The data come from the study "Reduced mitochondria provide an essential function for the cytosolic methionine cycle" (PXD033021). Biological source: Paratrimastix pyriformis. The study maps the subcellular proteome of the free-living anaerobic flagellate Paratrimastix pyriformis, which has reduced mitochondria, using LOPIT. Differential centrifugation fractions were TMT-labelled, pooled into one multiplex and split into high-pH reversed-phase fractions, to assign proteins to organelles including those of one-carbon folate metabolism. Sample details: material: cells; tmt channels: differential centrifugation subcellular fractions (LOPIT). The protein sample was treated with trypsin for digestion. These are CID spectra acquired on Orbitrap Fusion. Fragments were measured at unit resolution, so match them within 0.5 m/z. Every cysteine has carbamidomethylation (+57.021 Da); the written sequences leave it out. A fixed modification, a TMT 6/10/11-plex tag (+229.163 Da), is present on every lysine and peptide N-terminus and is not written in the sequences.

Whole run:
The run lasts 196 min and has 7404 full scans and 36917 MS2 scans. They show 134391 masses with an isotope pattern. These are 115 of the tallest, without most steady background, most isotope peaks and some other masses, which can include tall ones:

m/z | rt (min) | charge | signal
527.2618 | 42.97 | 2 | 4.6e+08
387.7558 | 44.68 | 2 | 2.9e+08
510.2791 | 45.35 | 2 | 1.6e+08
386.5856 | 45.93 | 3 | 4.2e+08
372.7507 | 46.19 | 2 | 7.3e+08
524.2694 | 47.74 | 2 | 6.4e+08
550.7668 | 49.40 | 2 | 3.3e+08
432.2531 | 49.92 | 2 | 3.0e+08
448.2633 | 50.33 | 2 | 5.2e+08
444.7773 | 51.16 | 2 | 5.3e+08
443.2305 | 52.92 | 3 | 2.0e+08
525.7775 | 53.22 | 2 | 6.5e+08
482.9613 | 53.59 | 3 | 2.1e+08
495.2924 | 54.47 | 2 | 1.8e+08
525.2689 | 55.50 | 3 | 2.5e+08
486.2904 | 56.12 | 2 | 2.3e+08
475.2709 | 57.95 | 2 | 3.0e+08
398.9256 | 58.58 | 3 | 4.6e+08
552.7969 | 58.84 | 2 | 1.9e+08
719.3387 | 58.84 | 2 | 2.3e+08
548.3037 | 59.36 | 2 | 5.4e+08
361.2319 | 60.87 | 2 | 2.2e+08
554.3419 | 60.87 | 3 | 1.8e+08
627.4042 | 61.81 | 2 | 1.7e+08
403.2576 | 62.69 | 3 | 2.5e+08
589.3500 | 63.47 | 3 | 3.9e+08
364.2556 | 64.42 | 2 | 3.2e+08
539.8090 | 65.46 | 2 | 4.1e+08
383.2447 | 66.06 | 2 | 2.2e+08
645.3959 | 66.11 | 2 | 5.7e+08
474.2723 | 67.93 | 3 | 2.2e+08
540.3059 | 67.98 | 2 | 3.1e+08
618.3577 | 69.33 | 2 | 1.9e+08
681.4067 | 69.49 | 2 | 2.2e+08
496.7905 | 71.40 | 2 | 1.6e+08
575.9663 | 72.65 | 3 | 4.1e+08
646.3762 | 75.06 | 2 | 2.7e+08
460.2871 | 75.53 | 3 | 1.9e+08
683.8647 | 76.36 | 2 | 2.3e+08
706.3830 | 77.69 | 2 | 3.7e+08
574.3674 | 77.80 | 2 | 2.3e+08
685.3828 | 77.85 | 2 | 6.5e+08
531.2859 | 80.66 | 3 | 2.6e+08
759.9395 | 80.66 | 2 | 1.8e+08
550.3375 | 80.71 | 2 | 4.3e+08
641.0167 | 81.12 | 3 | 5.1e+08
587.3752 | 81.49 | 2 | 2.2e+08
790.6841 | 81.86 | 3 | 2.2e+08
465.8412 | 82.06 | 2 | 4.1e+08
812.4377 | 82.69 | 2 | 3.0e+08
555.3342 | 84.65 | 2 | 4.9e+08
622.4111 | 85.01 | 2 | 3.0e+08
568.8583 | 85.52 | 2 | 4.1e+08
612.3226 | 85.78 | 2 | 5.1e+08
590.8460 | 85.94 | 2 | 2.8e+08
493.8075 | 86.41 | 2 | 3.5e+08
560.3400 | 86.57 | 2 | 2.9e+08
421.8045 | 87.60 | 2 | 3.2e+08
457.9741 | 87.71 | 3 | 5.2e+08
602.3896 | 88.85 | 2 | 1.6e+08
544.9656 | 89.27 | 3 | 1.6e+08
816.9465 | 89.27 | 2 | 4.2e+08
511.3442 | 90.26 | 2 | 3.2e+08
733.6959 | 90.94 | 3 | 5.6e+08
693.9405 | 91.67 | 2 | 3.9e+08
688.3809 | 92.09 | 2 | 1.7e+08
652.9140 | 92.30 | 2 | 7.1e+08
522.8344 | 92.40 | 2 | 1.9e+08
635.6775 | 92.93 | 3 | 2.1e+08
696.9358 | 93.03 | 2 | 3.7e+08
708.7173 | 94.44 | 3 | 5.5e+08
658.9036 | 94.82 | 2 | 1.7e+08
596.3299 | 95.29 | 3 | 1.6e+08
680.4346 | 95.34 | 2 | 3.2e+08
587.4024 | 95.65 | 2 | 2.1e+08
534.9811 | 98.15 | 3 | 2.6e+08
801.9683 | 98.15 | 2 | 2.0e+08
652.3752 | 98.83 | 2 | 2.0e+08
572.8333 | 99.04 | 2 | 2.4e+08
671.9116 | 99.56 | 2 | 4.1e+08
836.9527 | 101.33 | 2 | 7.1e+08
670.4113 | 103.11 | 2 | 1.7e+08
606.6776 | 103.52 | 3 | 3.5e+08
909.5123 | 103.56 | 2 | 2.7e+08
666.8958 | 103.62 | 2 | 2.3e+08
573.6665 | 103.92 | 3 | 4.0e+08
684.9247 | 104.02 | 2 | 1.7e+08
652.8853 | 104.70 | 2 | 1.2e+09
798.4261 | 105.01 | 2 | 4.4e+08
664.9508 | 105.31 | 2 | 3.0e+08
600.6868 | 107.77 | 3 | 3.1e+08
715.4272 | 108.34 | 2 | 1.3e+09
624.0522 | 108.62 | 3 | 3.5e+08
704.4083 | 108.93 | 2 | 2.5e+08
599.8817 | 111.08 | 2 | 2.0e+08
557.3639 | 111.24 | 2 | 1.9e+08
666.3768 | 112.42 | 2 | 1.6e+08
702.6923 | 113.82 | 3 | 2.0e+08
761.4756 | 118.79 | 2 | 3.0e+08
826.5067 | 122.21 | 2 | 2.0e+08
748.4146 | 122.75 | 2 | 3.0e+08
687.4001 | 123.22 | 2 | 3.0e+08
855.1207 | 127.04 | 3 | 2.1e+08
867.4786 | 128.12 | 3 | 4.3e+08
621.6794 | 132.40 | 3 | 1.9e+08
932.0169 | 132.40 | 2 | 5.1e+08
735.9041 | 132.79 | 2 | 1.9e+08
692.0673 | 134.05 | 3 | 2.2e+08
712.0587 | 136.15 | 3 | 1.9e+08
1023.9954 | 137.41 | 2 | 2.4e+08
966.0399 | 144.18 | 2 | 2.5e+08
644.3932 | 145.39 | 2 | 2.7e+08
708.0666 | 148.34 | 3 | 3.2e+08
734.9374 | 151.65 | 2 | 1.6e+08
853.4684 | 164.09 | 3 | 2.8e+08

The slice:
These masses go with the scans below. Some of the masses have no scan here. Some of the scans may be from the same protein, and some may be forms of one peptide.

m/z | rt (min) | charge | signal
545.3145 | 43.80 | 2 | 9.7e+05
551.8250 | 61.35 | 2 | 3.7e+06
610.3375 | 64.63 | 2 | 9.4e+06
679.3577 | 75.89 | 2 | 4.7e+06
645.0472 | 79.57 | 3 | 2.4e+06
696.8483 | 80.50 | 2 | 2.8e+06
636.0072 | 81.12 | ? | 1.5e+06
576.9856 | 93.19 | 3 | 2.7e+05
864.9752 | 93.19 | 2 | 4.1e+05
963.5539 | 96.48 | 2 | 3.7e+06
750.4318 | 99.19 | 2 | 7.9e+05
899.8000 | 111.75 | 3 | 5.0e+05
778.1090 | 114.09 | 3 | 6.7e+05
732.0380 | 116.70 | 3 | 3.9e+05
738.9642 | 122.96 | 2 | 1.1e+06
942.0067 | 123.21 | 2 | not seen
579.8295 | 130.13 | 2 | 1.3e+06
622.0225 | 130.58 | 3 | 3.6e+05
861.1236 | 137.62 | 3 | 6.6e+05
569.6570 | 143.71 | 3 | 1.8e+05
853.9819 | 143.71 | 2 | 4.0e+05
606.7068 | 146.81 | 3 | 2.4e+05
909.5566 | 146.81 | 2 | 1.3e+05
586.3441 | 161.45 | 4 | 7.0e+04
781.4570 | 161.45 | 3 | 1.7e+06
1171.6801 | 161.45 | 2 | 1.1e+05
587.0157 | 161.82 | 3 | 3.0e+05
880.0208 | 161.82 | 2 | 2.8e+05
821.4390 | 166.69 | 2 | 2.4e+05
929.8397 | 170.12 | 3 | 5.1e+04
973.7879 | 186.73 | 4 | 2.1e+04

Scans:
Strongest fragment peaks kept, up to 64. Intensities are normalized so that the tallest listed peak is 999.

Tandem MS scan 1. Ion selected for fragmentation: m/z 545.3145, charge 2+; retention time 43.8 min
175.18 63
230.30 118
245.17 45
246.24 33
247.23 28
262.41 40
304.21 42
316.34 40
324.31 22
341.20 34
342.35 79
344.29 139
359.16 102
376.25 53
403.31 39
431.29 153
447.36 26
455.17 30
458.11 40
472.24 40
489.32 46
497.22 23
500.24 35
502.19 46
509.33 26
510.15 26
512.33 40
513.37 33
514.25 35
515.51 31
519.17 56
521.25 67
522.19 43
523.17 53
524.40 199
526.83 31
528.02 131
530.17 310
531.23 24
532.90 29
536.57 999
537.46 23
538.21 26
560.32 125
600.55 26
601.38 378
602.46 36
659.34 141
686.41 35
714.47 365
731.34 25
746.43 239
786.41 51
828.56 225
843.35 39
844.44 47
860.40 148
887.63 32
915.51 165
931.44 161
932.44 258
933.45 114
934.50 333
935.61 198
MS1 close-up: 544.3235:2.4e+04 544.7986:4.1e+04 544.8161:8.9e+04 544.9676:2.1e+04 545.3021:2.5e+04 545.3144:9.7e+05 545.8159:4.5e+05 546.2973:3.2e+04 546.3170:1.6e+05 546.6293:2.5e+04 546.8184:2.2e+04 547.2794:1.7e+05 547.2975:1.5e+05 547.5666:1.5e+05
Annotation: y1 (175.18) | y3 (376.25) | y4 (489.32) | y5 (560.32) | y6 (659.34) | y7 (746.43) | b1 (344.29) | b2 (431.29) | b3 (530.17) | b4 (601.38) | b5 (714.47) | b6 (828.56) | b7 (915.51) | y3-NH3 (359.16) | y4-NH3 (472.24) | b3-H2O (512.33) | a1 (316.34) | a2 (403.31) | p-H2O 2+ (536.57) | b3 isotope (531.23) | b4 isotope (602.46)
Call: NSVALNSR - secure

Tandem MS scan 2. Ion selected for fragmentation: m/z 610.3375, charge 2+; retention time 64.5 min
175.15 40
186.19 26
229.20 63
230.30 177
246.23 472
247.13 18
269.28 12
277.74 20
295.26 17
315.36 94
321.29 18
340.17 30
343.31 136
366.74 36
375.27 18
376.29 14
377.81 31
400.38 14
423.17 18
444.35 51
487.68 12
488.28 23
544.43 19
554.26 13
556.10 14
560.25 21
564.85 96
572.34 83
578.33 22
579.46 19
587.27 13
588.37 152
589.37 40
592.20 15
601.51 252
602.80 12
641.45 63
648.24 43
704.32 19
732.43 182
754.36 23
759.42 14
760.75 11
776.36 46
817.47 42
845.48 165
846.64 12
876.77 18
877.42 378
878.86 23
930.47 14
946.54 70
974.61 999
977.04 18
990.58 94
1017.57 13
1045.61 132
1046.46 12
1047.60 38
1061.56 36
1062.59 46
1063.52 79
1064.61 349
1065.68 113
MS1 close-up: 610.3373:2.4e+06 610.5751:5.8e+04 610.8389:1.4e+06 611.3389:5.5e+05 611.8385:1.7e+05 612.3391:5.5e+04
Annotation: y1 (175.15) | y2 (246.23) | y3 (375.27) | y4 (488.28) | y5 (648.24) | y6 (776.36) | y7 (877.42) | b1 (343.31) | b2 (444.35) | b3 (572.34) | b4 (732.43) | b5 (845.48) | b6 (974.61) | b7 (1045.61) | y2-NH3 (229.20) | a1 (315.36) | a5 (817.47) | a6 (946.54) | p-H2O 2+ (601.51) | b5 isotope (846.64) | b7 isotope (1046.46)
Call: ITQCIEAR - secure

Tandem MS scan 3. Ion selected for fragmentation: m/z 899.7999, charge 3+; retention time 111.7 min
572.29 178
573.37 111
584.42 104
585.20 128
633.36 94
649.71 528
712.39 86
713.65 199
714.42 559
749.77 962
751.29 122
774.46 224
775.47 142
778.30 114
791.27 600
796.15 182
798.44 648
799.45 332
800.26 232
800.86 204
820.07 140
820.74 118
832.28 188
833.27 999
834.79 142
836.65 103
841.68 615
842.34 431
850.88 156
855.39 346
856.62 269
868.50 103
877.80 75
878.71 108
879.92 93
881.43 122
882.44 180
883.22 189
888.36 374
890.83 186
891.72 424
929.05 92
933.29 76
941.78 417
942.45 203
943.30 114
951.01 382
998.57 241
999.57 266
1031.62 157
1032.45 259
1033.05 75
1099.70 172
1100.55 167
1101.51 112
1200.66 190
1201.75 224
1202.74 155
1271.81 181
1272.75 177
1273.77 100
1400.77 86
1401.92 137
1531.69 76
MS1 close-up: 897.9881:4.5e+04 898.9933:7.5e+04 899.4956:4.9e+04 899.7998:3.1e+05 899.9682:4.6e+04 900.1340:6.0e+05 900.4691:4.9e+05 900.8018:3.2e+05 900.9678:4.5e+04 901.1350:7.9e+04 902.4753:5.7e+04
Annotation: y5 (572.29) | y7 (798.44) | y9 (998.57) | y10 (1099.70) | y11 (1200.66) | y12 (1271.81) | y13 (1400.77) | b5 (774.46) | b7 (1031.62) | b9 2+ (649.71) | b11 2+ (749.77) | b13 2+ (850.88) | y8-H2O (881.43) | y8-NH3 (882.44) | b13-H2O 2+ (841.68) | b5 isotope (775.47) | y7 isotope (799.45) | y12 isotope (1272.75)
Call: NPAYVWAHEEATTVTPEGLVQR - probable

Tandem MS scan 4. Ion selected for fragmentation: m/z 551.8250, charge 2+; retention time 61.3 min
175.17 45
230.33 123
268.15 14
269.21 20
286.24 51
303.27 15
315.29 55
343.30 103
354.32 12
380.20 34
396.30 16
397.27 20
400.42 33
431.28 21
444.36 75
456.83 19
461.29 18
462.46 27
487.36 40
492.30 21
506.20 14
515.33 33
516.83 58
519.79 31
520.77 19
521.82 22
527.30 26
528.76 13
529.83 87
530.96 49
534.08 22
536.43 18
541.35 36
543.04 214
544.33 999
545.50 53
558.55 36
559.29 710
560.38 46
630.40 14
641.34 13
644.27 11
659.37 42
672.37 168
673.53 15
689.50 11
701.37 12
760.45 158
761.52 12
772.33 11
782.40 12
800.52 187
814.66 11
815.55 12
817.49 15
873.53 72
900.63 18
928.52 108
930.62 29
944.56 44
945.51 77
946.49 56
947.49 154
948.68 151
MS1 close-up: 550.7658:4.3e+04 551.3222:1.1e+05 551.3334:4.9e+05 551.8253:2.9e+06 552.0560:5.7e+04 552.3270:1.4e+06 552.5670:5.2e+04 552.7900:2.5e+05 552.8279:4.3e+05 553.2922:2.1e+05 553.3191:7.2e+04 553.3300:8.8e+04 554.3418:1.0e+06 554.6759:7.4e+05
Annotation: y1 (175.17) | y3 (431.28) | y4 (544.33) | y5 (659.37) | y6 (760.45) | b1 (343.30) | b2 (444.36) | b3 (559.29) | b4 (672.37) | b5 (800.52) | b6 (928.52) | y2-NH3 (286.24) | y4-NH3 (527.30) | b3-H2O (541.35) | a1 (315.29) | p-H2O 2+ (543.04) | y4 isotope (545.50) | b3 isotope (560.38) | b4 isotope (673.53) | y6 isotope (761.52)
Call: LTDIQQR - secure

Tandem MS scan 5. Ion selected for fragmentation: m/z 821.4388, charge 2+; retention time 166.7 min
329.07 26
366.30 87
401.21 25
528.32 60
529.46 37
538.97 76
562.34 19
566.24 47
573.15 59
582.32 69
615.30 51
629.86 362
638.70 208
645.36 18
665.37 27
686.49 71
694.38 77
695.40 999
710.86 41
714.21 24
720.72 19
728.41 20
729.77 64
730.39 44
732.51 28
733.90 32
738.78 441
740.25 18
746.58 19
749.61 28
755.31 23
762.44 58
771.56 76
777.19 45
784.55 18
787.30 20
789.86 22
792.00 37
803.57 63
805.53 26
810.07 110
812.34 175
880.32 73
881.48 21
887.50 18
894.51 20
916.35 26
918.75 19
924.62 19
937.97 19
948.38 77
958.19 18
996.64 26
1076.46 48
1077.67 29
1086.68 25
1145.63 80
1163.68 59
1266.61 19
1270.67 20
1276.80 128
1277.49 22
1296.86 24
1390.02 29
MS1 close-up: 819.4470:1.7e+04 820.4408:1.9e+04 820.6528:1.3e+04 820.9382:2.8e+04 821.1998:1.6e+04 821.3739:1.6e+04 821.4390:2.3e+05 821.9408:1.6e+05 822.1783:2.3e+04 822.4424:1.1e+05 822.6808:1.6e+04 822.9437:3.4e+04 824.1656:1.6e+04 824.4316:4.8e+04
Annotation: y3 (366.30) | y5 (566.24) | y7 (694.38) | y9 (880.32) | b3 (528.32) | b4 (615.30) | b5 (762.44) | b7 (948.38) | b9 (1076.46) | b10 (1163.68) | b11 (1276.80) | y8-H2O (805.53) | y13-H2O (1266.61) | b10-H2O (1145.63) | p-H2O 2+ (812.34) | y9 isotope (881.48)
Call: QGLSFGEGASLLSF - secure

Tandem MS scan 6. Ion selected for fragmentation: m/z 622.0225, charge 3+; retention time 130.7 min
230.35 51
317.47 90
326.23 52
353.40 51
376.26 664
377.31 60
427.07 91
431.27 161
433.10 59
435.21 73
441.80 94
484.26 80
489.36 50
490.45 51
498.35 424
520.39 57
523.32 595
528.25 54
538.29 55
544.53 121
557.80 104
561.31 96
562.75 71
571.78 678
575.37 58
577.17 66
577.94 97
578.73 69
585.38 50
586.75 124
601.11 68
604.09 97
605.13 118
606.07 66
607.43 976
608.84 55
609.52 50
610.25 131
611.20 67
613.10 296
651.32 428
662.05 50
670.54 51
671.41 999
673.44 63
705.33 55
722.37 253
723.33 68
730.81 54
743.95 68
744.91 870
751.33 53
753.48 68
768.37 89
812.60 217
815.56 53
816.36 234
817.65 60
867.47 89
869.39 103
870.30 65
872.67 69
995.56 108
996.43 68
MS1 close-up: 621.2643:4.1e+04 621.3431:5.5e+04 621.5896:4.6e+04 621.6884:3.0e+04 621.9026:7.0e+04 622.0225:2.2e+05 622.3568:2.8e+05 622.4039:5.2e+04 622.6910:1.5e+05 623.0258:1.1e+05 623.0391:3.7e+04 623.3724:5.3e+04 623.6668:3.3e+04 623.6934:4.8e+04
Annotation: y1 (376.26) | y2 (523.32) | y3 (651.32) | y3 2+ (326.23) | y4 (722.37) | y5 (869.39) | y5 2+ (435.21) | y7 2+ (520.39) | b6 2+ (441.80) | b7 (995.56) | b7 2+ (498.35) | b8 2+ (571.78) | b9 2+ (607.43) | b10 2+ (671.41) | b11 2+ (744.91) | y4-NH3 (705.33) | b3-H2O or y8-NH3 2+ (561.31) | y1 isotope (377.31) | y4 isotope (723.33) | y5 isotope (870.30) | b7 isotope (996.43)
Call: HPDFVGLFAQFK - secure

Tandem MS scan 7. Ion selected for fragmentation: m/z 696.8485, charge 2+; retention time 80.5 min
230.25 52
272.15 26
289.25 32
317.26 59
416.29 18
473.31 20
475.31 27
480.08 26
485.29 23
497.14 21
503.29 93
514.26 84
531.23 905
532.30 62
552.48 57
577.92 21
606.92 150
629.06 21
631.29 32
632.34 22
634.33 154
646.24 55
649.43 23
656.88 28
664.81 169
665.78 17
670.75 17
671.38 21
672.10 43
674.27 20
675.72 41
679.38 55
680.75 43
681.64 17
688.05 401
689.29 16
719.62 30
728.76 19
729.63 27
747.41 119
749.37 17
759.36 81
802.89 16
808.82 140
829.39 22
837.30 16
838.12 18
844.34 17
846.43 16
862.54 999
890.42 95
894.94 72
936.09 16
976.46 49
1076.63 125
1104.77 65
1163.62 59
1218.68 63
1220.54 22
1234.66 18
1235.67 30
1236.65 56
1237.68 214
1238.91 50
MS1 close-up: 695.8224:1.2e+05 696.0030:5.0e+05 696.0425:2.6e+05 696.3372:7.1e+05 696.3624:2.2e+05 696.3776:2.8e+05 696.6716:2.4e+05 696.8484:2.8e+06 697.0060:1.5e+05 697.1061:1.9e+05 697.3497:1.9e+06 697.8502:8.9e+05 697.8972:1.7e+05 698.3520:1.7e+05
Annotation: y4 (531.23) | y5 (646.24) | y6 (759.36) | y7 (890.42) | y8 (1076.63) | b1 (317.26) | b2 (503.29) | b3 (634.33) | b4 (747.41) | b5 (862.54) | b6 (976.46) | b8 (1218.68) | y2-NH3 (272.15) | y4-NH3 (514.26) | b2-H2O (485.29) | a2 (475.31) | p-H2O 2+ (688.05) | y4 isotope (532.30)
Call: SWMLDNQNR - secure

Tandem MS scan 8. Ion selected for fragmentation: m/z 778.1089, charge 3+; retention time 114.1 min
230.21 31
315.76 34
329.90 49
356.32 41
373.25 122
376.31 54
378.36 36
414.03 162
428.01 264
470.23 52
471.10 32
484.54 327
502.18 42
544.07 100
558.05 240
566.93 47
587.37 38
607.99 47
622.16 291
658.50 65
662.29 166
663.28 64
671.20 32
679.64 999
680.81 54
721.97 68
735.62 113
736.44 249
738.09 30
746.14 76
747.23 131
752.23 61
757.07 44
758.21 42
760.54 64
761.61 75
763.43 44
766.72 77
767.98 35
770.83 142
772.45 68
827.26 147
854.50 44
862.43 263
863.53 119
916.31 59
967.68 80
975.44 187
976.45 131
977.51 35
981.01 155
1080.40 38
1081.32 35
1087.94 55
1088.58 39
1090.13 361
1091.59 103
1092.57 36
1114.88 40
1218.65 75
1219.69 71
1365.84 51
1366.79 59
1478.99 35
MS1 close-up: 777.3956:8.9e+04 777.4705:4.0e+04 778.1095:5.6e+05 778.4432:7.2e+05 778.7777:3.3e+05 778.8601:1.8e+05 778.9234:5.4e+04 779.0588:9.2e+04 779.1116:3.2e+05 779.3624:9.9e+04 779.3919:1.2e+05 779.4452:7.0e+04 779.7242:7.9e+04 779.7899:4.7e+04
Annotation: y3 (373.25) | y4 (502.18) | y5 (662.29) | y7 (862.43) | y8 (975.44) | y10 (1218.65) | b1 (587.37) | b2 (658.50) | b2 2+ (329.90) | b3 2+ (378.36) | b4 (854.50) | b4 2+ (428.01) | b5 (967.68) | b5 2+ (484.54) | b6 (1114.88) | b6 2+ (558.05) | b7 2+ (622.16) | b8 2+ (679.64) | b9 2+ (736.44) | b13 2+ (981.01) | b11-H2O 2+ (827.26) | b10-H2O 2+ or b10-NH3 2+ (770.83) | y5 isotope (663.28) | y7 isotope (863.53) | y8 isotope (976.45) | y10 isotope (1219.69)
Call: KAPVLFQDLSICEPTR - secure

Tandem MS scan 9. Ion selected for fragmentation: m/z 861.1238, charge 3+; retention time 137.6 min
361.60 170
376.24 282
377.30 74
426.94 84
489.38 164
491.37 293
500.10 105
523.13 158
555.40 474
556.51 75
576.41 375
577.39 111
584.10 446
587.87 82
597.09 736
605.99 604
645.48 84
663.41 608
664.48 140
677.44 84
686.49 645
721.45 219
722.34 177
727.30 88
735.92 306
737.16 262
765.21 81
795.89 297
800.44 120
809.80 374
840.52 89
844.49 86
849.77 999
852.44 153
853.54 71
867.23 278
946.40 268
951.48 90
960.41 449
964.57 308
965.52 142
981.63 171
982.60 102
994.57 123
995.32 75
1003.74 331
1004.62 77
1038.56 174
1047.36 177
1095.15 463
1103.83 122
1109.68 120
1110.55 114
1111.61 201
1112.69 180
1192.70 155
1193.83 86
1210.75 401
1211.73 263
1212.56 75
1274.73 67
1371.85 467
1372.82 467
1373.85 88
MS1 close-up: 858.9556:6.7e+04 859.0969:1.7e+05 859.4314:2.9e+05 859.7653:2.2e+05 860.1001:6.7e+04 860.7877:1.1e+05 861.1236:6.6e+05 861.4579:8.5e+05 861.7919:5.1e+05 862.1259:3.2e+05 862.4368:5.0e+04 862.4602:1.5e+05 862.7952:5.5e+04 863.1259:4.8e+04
Annotation: y1 (376.24) | y2 (489.38) | y3 (576.41) | y4 (663.41) | y6 (964.57) | y7 (1111.61) | y8 (1274.73) | y9 (1371.85) | y9 2+ (686.49) | b4 (721.45) | b5 (852.44) | b5 2+ (426.94) | b6 (981.63) | b6 2+ (491.37) | b7 (1109.68) | b7 2+ (555.40) | b8 (1210.75) | b8 2+ (605.99) | b10 2+ (735.92) | b11 2+ (809.80) | b12 2+ (867.23) | b13 2+ (960.41) | b14 2+ (1003.74) | b15 2+ (1047.36) | b16 2+ (1103.83) | y9-H2O 2+ (677.44) | b11-H2O 2+ (800.44) | b14-H2O 2+ (994.57) | b9-H2O 2+ or y4-H2O (645.48) | y1 isotope (377.30) | y3 isotope (577.39) | y4 isotope (664.48) | b5 isotope (853.54) | y6 isotope (965.52) | b6 isotope (982.60) | y7 isotope (1112.69) | b8 isotope (1211.73) | y9 isotope (1372.82)
Call: LLQHMEQTPYFDWSSLK - secure

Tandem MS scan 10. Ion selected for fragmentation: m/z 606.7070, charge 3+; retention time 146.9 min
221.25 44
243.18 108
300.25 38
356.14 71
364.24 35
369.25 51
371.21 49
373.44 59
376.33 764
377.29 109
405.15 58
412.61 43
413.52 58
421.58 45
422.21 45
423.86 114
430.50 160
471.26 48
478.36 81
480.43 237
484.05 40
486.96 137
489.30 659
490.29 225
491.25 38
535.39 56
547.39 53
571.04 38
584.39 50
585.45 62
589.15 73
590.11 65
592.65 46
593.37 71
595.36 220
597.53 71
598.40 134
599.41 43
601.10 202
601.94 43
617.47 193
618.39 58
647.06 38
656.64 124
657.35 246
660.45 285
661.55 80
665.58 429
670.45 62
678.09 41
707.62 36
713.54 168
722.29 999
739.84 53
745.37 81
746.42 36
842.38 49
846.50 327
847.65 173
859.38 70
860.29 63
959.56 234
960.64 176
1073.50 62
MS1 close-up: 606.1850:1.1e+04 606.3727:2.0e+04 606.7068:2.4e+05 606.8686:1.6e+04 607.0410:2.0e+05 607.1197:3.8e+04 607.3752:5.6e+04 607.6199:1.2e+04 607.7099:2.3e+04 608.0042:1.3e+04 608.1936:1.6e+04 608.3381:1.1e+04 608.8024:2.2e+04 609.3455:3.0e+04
Annotation: y1 (376.33) | y2 (489.30) | y3 (617.47) | y5 (859.38) | y5 2+ (430.50) | y6 2+ (486.96) | b3 (547.39) | b4 (660.45) | b5 (846.50) | b5 2+ (423.86) | b6 (959.56) | b6 2+ (480.43) | b7 (1073.50) | b9 2+ (665.58) | b10 2+ (722.29) | b9-H2O 2+ (656.64) | y4 or y10 2+ (745.37) | y1 isotope (377.29) | y2 isotope (490.29) | y3 isotope (618.39) | b4 isotope (661.55) | b5 isotope (847.65) | b6 isotope (960.64)
Call: VFALWINQQLK - secure

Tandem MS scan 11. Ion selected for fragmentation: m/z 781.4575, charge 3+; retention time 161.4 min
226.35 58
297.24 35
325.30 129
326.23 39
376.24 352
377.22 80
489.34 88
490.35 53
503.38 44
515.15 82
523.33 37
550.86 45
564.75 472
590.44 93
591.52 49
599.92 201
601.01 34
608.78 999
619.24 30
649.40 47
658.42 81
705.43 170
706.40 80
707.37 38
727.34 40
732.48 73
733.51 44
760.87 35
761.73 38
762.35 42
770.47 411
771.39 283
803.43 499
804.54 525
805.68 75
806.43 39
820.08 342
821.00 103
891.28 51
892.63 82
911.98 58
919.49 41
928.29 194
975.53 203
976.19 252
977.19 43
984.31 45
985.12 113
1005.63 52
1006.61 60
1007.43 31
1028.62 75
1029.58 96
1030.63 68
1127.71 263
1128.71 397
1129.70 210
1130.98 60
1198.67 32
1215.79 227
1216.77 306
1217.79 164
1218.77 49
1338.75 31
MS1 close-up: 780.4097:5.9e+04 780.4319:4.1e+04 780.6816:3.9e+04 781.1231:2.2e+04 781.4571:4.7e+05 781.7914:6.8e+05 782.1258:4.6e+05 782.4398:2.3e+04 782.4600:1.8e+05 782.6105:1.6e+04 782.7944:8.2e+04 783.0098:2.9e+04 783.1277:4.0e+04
Annotation: y1 (376.24) | y2 (489.34) | y3 (590.44) | y4 (705.43) | y6 (1005.63) | y6 2+ (503.38) | y8 (1215.79) | y8 2+ (608.78) | y11 2+ (770.47) | b2 (490.35) | b3 (619.24) | b4 (732.48) | b5 (803.43) | b7 (1028.62) | b8 (1127.71) | b8 2+ (564.75) | y8-NH3 (1198.67) | y3 isotope (591.52) | y4 isotope (706.40) | b4 isotope (733.51)
Call: FIELAPQVPINWDTIK - secure

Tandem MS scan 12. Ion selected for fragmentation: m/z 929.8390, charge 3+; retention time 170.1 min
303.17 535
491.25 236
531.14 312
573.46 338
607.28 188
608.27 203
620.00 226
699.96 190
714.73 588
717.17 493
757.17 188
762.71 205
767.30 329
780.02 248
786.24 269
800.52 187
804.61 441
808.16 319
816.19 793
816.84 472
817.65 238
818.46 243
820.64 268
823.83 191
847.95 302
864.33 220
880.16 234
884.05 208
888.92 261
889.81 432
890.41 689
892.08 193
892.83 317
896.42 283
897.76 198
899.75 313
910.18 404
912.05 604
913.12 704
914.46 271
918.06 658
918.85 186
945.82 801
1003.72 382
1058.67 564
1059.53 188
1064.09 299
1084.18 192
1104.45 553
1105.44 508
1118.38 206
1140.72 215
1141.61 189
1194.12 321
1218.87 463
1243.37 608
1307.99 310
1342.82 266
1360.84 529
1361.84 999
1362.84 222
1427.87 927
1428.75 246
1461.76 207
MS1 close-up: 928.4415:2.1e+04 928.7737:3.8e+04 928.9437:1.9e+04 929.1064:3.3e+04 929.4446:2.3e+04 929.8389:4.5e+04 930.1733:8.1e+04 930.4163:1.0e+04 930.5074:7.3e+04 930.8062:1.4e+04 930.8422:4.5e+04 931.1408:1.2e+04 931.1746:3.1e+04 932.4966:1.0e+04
Annotation: y3 (303.17) | y5 (531.14) | y8 (890.41) | y9 (1003.72) | y10 (1104.45) | y13 (1427.87) | y13 2+ (714.73) | b7 (1058.67) | b10 (1360.84) | b12 2+ (786.24) | b14 2+ (892.83) | b19 2+ (1194.12) | b20 2+ (1243.37) | b10-H2O (1342.82) | b14-H2O 2+ (884.05) | b7 isotope (1059.53) | y13 isotope (1428.75)
Call: LNFLVLESSQPILTLDEDEVGAR - probable

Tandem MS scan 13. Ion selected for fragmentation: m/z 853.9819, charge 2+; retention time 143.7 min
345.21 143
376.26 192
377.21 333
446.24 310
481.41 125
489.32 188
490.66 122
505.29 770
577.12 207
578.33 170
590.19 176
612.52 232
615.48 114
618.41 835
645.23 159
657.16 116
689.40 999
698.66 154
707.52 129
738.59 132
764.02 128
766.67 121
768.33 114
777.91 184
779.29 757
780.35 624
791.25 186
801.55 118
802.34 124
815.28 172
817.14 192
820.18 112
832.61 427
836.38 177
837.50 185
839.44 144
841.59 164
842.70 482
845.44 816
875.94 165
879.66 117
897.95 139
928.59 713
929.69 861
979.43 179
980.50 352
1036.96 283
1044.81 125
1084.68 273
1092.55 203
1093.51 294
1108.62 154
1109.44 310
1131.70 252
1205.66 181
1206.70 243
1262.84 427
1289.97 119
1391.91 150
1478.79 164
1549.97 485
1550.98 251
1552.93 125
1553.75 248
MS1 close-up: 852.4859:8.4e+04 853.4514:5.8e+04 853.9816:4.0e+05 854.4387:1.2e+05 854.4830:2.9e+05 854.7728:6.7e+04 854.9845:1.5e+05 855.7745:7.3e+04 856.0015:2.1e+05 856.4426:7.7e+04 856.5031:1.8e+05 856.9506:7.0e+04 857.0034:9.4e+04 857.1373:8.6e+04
Annotation: y5 (615.48) | y7 (841.59) | y8 (928.59) | b2 (446.24) | b3 (577.12) | b5 (779.29) | b7 (979.43) | b8 (1092.55) | b9 (1205.66)
Call: SEMSDSLLITLIR - secure

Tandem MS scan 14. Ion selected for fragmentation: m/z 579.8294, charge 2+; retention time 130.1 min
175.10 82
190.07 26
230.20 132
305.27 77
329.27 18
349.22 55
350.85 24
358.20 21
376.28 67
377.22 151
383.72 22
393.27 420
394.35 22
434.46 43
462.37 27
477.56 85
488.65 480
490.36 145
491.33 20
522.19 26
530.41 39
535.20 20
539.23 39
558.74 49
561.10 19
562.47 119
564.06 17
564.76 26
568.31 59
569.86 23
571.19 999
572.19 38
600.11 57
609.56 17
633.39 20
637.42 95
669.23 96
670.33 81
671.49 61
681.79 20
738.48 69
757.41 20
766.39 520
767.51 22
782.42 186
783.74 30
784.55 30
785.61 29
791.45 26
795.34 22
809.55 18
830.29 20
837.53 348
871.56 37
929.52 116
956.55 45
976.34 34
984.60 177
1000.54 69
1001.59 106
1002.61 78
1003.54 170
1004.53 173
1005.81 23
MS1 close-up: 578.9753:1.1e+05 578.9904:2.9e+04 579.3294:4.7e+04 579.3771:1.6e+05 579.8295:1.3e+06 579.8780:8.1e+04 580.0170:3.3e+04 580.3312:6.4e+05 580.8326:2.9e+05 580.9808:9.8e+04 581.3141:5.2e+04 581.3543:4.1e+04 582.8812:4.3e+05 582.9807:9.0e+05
Annotation: y1 (175.10) | y3 (393.27) | y4 (522.19) | y5 (669.23) | y6 (782.42) | b1 (377.22) | b2 (490.36) | b3 (637.42) | b4 (766.39) | b5 (837.53) | b6 (984.60) | y2-NH3 (305.27) | y3-NH3 (376.28) | a1 (349.22) | a2 (462.37) | a4 (738.48) | a6 (956.55) | p-H2O 2+ (571.19) | y3 isotope (394.35) | b2 isotope (491.33) | b4 isotope (767.51)
Call: FIFEAFR - secure

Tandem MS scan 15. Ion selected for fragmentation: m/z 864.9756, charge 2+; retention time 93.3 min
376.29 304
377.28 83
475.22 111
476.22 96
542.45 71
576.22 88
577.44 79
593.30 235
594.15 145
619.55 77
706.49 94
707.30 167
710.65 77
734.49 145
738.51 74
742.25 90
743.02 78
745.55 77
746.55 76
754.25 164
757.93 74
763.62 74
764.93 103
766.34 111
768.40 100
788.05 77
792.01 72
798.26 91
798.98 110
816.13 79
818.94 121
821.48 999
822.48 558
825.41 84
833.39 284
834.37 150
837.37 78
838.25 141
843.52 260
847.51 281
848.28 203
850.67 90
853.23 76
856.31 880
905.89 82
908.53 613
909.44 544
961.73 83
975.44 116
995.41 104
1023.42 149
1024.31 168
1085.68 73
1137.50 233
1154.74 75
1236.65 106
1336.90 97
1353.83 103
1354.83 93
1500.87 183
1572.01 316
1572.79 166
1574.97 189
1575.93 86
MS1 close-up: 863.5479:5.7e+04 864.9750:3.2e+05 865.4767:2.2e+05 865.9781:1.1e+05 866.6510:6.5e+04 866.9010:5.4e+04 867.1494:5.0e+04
Annotation: y1 (376.29) | y2 (475.22) | y5 (734.49) | y7 (908.53) | y8 (1023.42) | b3 (593.30) | b4 (706.49) | b7 (995.41) | b11 (1353.83) | b10-H2O (1236.65) | y6 or b5 (821.48) | p-H2O 2+ (856.31) | y1 isotope (377.28) | b11 isotope (1354.83)
Call: SFELDSSGTTVK - secure

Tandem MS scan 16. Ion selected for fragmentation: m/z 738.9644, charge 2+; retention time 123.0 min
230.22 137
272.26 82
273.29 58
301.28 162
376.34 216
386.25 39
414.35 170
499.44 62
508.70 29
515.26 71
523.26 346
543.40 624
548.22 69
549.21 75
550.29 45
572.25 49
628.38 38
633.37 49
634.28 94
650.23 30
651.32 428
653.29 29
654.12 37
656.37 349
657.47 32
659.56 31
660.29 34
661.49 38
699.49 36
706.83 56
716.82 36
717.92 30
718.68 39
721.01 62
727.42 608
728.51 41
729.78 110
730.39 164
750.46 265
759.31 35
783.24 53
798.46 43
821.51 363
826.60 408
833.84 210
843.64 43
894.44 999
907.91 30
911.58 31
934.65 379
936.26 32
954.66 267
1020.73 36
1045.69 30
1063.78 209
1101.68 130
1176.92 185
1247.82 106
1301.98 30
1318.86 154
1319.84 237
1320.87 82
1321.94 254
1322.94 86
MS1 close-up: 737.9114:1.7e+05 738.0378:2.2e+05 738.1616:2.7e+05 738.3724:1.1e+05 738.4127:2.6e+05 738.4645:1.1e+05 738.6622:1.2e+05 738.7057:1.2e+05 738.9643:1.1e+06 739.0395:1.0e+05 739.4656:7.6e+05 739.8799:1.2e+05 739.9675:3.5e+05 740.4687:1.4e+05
Annotation: y1 (376.34) | y2 (523.26) | y3 (651.32) | y4 (750.46) | y5 (821.51) | y6 (934.65) | y7 (1063.78) | y8 (1176.92) | b1 (301.28) | b2 (414.35) | b3 (543.40) | b4 (656.37) | b5 (727.42) | b6 (826.60) | b7 (954.66) | b8 (1101.68) | y3-H2O (633.37) | y7-H2O (1045.69) | a2 (386.25) | a5 (699.49) | p-H2O 2+ (729.78) | b4 isotope (657.47) | b5 isotope (728.51)
Call: ALELAVQFK - secure

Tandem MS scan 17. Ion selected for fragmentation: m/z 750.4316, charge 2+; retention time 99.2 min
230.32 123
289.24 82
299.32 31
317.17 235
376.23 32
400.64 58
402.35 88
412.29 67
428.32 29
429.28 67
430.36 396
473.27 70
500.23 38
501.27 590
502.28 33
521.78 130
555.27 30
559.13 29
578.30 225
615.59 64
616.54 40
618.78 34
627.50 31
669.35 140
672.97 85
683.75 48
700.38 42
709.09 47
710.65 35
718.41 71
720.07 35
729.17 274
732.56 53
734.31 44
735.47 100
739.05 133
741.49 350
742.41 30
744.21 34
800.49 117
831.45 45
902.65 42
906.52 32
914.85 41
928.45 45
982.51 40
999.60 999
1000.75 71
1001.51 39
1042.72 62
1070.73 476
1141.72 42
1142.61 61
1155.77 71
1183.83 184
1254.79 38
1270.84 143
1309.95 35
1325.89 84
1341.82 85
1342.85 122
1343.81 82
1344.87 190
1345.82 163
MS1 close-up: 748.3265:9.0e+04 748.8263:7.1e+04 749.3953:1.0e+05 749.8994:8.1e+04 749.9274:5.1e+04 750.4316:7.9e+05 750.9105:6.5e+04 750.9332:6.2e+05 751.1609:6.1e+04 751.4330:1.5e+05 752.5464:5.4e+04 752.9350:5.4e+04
Annotation: y6 (700.38) | y7 (831.45) | y8 (902.65) | y9 (999.60) | y10 (1070.73) | y11 (1183.83) | b1 (317.17) | b2 (430.36) | b3 (501.27) | b5 (669.35) | b6 (800.49) | b7 (928.45) | b8 (1042.72) | b9 (1155.77) | b10 (1254.79) | b11 (1325.89) | y9-NH3 (982.51) | b2-H2O (412.29) | a1 (289.24) | a2 (402.35) | a3 (473.27) | p-H2O 2+ (741.49) | b3 isotope (502.28) | y9 isotope (1000.75)
Call: SIAPAMQNLVAR - secure

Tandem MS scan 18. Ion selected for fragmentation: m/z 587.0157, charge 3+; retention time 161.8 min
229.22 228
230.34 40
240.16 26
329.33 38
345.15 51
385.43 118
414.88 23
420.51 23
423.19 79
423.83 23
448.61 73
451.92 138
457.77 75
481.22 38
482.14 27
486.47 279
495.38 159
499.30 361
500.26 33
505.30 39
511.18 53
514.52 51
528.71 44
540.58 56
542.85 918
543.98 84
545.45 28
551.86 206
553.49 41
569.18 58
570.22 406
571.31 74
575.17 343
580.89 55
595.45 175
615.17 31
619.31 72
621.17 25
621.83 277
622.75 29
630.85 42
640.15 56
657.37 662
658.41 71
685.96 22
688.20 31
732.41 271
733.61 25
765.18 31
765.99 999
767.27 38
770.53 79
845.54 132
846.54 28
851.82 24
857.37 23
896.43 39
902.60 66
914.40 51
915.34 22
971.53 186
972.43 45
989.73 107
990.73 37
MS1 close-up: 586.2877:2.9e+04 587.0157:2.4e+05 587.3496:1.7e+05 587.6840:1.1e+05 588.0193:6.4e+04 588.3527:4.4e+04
Annotation: y2 (229.22) | y3 (385.43) | y4 (499.30) | y5 (570.22) | y6 (657.37) | y7 (770.53) | y8 (857.37) | y9 (914.40) | y9 2+ (457.77) | y10 2+ (514.52) | b3 (619.31) | b4 (732.41) | b5 (845.54) | b6 (902.60) | b6 2+ (451.92) | b7 (989.73) | b7 2+ (495.38) | b8 2+ (551.86) | b9 2+ (595.45) | b12 2+ (765.99) | b7-H2O (971.53) | b7-H2O 2+ (486.47) | b8-H2O 2+ (542.85) | b10-H2O 2+ (621.83) | y4 isotope (500.26) | y5 isotope (571.31) | y6 isotope (658.41) | b5 isotope (846.54) | y9 isotope (915.34) | b7-H2O isotope (972.43) | b7 isotope (990.73)
Call: IFELIGSLSANRPL - secure

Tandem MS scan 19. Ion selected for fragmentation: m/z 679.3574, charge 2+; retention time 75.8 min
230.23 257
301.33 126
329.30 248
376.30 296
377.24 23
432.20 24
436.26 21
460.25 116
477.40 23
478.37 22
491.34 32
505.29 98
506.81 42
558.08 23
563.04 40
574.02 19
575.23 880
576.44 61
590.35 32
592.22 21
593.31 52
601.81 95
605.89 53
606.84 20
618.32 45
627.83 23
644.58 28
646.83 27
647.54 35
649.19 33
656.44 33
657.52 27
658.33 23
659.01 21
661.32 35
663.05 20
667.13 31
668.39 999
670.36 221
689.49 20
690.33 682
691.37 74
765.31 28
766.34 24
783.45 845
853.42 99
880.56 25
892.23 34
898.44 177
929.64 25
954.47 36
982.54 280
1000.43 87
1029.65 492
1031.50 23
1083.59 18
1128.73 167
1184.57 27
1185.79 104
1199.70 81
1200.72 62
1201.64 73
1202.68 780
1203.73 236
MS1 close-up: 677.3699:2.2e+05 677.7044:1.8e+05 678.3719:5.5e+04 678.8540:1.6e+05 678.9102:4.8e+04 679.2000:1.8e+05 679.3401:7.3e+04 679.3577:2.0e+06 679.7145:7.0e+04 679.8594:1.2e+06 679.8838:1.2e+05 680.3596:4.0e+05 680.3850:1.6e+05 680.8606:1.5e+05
Annotation: y1 (376.30) | y2 (505.29) | y3 (668.39) | y4 (783.45) | y5 (898.44) | y6 (1029.65) | b1 (329.30) | b2 (460.25) | b3 (575.23) | b4 (690.33) | b5 (853.42) | b6 (982.54) | a1 (301.33) | a2 (432.20) | a6 (954.47) | p-H2O 2+ (670.36) | y1 isotope (377.24) | b4 isotope (691.37)
Call: VMDDYEK - secure

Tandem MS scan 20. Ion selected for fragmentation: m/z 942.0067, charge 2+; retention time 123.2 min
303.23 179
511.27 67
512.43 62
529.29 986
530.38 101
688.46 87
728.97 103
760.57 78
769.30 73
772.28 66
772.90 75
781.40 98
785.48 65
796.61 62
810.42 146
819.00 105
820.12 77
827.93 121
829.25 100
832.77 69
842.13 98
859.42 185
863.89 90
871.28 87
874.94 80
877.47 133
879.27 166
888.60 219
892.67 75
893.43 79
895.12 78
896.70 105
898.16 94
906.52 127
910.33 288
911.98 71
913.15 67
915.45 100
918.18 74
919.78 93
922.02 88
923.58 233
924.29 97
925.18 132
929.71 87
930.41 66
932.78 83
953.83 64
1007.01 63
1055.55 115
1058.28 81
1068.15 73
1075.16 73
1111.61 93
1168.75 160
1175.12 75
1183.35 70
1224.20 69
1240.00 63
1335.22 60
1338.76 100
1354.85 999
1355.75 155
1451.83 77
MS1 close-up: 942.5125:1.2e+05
Annotation: y2 (303.23) | y4 (529.29) | y10 (1111.61) | y13 (1338.76) | b6 (772.28) | b7 (829.25) | b9 (1055.55) | b10 (1168.75) | b12 (1354.85) | b13 (1451.83) | y4-H2O (511.27) | y7-H2O (810.42) | y8-H2O (923.58) | y4 isotope (530.38) | b12 isotope (1355.75)
Call: GEEGGLGLLLADPEQR - secure

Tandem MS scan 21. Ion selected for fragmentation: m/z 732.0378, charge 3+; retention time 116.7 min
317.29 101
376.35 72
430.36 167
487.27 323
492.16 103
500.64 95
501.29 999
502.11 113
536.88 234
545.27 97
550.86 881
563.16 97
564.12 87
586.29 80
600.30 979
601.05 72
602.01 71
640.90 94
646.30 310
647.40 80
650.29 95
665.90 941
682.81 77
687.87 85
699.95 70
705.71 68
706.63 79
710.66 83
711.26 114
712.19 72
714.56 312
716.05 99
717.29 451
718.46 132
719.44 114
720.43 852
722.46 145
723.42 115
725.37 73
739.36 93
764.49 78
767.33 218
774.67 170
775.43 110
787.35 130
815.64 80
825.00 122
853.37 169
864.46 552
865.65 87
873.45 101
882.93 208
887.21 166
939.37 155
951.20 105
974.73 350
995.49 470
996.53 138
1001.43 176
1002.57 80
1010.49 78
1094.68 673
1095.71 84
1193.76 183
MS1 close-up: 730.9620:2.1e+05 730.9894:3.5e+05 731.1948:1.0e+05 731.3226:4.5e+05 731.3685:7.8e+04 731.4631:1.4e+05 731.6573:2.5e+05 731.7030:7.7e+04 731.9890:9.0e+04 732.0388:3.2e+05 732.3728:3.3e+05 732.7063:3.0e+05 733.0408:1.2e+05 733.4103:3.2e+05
Annotation: y3 (317.29) | y4 (430.36) | y5 (545.27) | y6 (646.30) | y7 (717.29) | y9 (995.49) | y10 (1094.68) | y11 (1193.76) | y13 2+ (714.56) | b4 (767.33) | b6 (1001.43) | b6 2+ (501.29) | b7 2+ (550.86) | b8 2+ (600.30) | b13 2+ (882.93) | b14 2+ (939.37) | b15 2+ (974.73) | b16 2+ (1010.49) | y12 2+ or b9 2+ (665.90) | b10 2+ or a4 (739.36) | y8 or b5 (864.46) | y6 isotope (647.40) | y7 isotope (718.46) | y9 isotope (996.53) | b6 isotope (1002.57) | y10 isotope (1095.71)
Call: FCETPHVVMFATDIAAR - secure

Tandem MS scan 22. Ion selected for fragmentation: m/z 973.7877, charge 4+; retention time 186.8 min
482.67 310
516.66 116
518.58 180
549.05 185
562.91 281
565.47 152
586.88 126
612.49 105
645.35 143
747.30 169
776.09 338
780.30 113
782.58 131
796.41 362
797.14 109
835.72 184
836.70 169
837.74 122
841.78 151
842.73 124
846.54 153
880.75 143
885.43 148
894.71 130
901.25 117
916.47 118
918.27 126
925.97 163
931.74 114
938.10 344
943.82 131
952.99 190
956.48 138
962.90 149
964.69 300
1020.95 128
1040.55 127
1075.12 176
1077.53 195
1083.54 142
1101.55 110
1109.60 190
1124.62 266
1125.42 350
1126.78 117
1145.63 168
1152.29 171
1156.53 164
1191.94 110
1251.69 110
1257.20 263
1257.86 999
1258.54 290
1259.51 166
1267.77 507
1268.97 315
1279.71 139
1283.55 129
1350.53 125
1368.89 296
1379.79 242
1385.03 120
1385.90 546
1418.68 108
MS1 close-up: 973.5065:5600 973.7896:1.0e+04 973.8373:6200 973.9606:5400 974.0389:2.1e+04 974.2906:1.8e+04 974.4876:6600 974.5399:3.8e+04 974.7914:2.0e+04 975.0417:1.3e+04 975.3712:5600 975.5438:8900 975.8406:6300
Annotation: y4 (482.67) | y5 (645.35) | y11 (1267.77) | y12 (1368.89) | y17 2+ (931.74) | y20 2+ (1109.60) | y23 2+ (1257.20) | y26 2+ (1385.03) | b6 (796.41) | b8 (964.69) | b9 (1124.62) | b12 (1379.79)
Call: DGIAPLPACPSAPPTDLQGLPILTPAPFPLYPPLR - probable

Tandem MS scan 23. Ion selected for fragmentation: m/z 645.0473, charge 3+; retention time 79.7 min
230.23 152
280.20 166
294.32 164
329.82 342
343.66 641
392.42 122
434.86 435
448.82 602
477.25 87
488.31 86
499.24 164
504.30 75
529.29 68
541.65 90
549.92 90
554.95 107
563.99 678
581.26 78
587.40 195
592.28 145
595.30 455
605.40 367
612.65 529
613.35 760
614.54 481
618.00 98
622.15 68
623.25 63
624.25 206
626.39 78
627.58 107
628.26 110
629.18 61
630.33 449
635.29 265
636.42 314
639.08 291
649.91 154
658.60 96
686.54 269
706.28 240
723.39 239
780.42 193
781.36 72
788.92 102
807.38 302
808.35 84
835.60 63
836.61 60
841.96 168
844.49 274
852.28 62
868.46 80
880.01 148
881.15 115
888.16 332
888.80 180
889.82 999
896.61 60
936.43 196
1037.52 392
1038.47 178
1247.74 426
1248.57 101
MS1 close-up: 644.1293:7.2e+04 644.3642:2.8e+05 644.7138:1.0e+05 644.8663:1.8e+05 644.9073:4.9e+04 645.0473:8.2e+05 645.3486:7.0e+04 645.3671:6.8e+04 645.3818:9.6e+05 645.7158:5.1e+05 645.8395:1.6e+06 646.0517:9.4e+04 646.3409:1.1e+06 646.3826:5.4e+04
Annotation: y4 (488.31) | y5 (635.29) | y6 (706.28) | y7 (807.38) | y8 (936.43) | y9 (1037.52) | y11 (1247.74) | y11 2+ (624.25) | b1 (587.40) | b1 2+ (294.32) | b2 (686.54) | b2 2+ (343.66) | b3 2+ (392.42) | b4 (896.61) | b4 2+ (448.82) | b5 2+ (499.24) | b6 2+ (563.99) | b8 2+ (649.91) | b9 2+ (723.39) | b10 2+ (780.42) | b11 2+ (844.49) | b12 2+ (880.01) | b6-H2O 2+ (554.95) | b7-H2O 2+ (605.40) | b11-H2O 2+ (835.60) | p-H2O 3+ (639.08) | y7 isotope (808.35) | y9 isotope (1038.47) | y11 isotope (1248.57)
Call: KVPITETAFNQAR - secure

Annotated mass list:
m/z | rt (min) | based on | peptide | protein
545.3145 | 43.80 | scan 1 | NSVALNSR | Intraflagellar transport protein 80 (A0ABQ8UN38)
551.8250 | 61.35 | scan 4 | LTDIQQR | ATP-dependent RNA helicase (A0ABQ8U5D4)
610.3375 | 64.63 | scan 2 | ITQCIEAR | 26S proteasome non-ATPase regulatory subunit 3 (A0ABQ8UKQ9)
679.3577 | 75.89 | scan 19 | VMDDYEK | 26S proteasome non-ATPase regulatory subunit 3 (A0ABQ8UKQ9)
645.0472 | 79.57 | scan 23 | KVPITETAFNQAR | ATP-dependent RNA helicase (A0ABQ8U5D4)
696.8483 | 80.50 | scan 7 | SWMLDNQNR | 26S proteasome non-ATPase regulatory subunit 3 (A0ABQ8UKQ9)
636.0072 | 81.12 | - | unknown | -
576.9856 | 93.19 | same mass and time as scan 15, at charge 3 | SFELDSSGTTVK | Protein kinase domain-containing protein (A0ABQ8UPG7)
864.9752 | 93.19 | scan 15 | SFELDSSGTTVK | Protein kinase domain-containing protein (A0ABQ8UPG7)
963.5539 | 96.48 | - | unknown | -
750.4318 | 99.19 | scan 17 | SIAPAMQNLVAR | ATP-dependent RNA helicase (A0ABQ8U5D4)
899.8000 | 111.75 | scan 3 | NPAYVWAHEEATTVTPEGLVQR | ATP-dependent RNA helicase (A0ABQ8U5D4)
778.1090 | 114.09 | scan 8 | KAPVLFQDLSICEPTR | ATP-dependent RNA helicase (A0ABQ8U5D4)
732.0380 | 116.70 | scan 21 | FCETPHVVMFATDIAAR | ATP-dependent RNA helicase (A0ABQ8U5D4)
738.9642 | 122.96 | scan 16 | ALELAVQFK | Intraflagellar transport protein 80 (A0ABQ8UN38)
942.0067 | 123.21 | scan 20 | GEEGGLGLLLADPEQR | Uncharacterized protein (A0ABQ8UW80)
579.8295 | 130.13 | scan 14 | FIFEAFR | ATP-dependent RNA helicase (A0ABQ8U5D4)
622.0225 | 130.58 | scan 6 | HPDFVGLFAQFK | Protein kinase domain-containing protein (A0ABQ8UPG7)
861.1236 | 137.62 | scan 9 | LLQHMEQTPYFDWSSLK | ATP-dependent RNA helicase (A0ABQ8U5D4)
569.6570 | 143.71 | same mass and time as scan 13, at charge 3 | SEMSDSLLITLIR | Calponin-homology (CH) domain-containing protein (A0ABQ8UJ58)
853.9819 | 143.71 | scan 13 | SEMSDSLLITLIR | Calponin-homology (CH) domain-containing protein (A0ABQ8UJ58)
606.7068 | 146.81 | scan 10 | VFALWINQQLK | Calponin-homology (CH) domain-containing protein (A0ABQ8UJ58)
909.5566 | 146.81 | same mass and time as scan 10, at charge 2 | VFALWINQQLK | Calponin-homology (CH) domain-containing protein (A0ABQ8UJ58)
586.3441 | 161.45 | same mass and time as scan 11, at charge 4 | FIELAPQVPINWDTIK | Intraflagellar transport protein 80 (A0ABQ8UN38)
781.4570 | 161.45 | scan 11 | FIELAPQVPINWDTIK | Intraflagellar transport protein 80 (A0ABQ8UN38)
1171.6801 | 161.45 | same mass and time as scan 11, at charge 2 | FIELAPQVPINWDTIK | Intraflagellar transport protein 80 (A0ABQ8UN38)
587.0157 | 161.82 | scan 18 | IFELIGSLSANRPL | 26S proteasome non-ATPase regulatory subunit 3 (A0ABQ8UKQ9)
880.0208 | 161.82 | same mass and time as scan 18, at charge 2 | IFELIGSLSANRPL | 26S proteasome non-ATPase regulatory subunit 3 (A0ABQ8UKQ9)
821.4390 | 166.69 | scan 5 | QGLSFGEGASLLSF | Intraflagellar transport protein 80 (A0ABQ8UN38)
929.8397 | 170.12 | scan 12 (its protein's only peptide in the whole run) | LNFLVLESSQPILTLDEDEVGAR | Uncharacterized protein (A0ABQ8UTV9) (rests on one peptide)
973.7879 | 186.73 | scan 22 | DGIAPLPACPSAPPTDLQGLPILTPAPFPLYPPLR | Uncharacterized protein (A0ABQ8UW80)

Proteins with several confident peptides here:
- Scans 1, 5, 11 and 16: 4 peptides of Intraflagellar transport protein 80 (PAPYR_3950, A0ABQ8UN38). These scans cover residues 504-511, 643-656, 796-804 and 830-845 of its 871 residues.
- Scans 2, 7, 18 and 19: 4 peptides of 26S proteasome non-ATPase regulatory subunit 3 (PAPYR_5327, A0ABQ8UKQ9). These scans cover residues 224-237, 264-272, 380-386 and 443-450 of its 497 residues.
- Scans 3, 4, 8, 9, 14, 17, 21 and 23: 8 peptides of ATP-dependent RNA helicase (PAPYR_10712, A0ABQ8U5D4). These scans cover residues 3-18, 29-35, 138-154, 207-228, 265-271, 298-314, 371-383 and 386-397 of its 800 residues.
- Scans 6 and 15: 2 peptides of Protein kinase domain-containing protein (PAPYR_2493, A0ABQ8UPG7). These scans cover residues 344-355 and 1865-1876 of its 3379 residues.
- Scans 10 and 13: 2 peptides of Calponin-homology (CH) domain-containing protein (PAPYR_4786, A0ABQ8UJ58). These scans cover residues 115-125 and 138-150 of its 303 residues.
- Scans 20 and 22: 2 peptides of Uncharacterized protein (PAPYR_1492, A0ABQ8UW80). These scans cover residues 1153-1168 and 3734-3768 of its 3814 residues.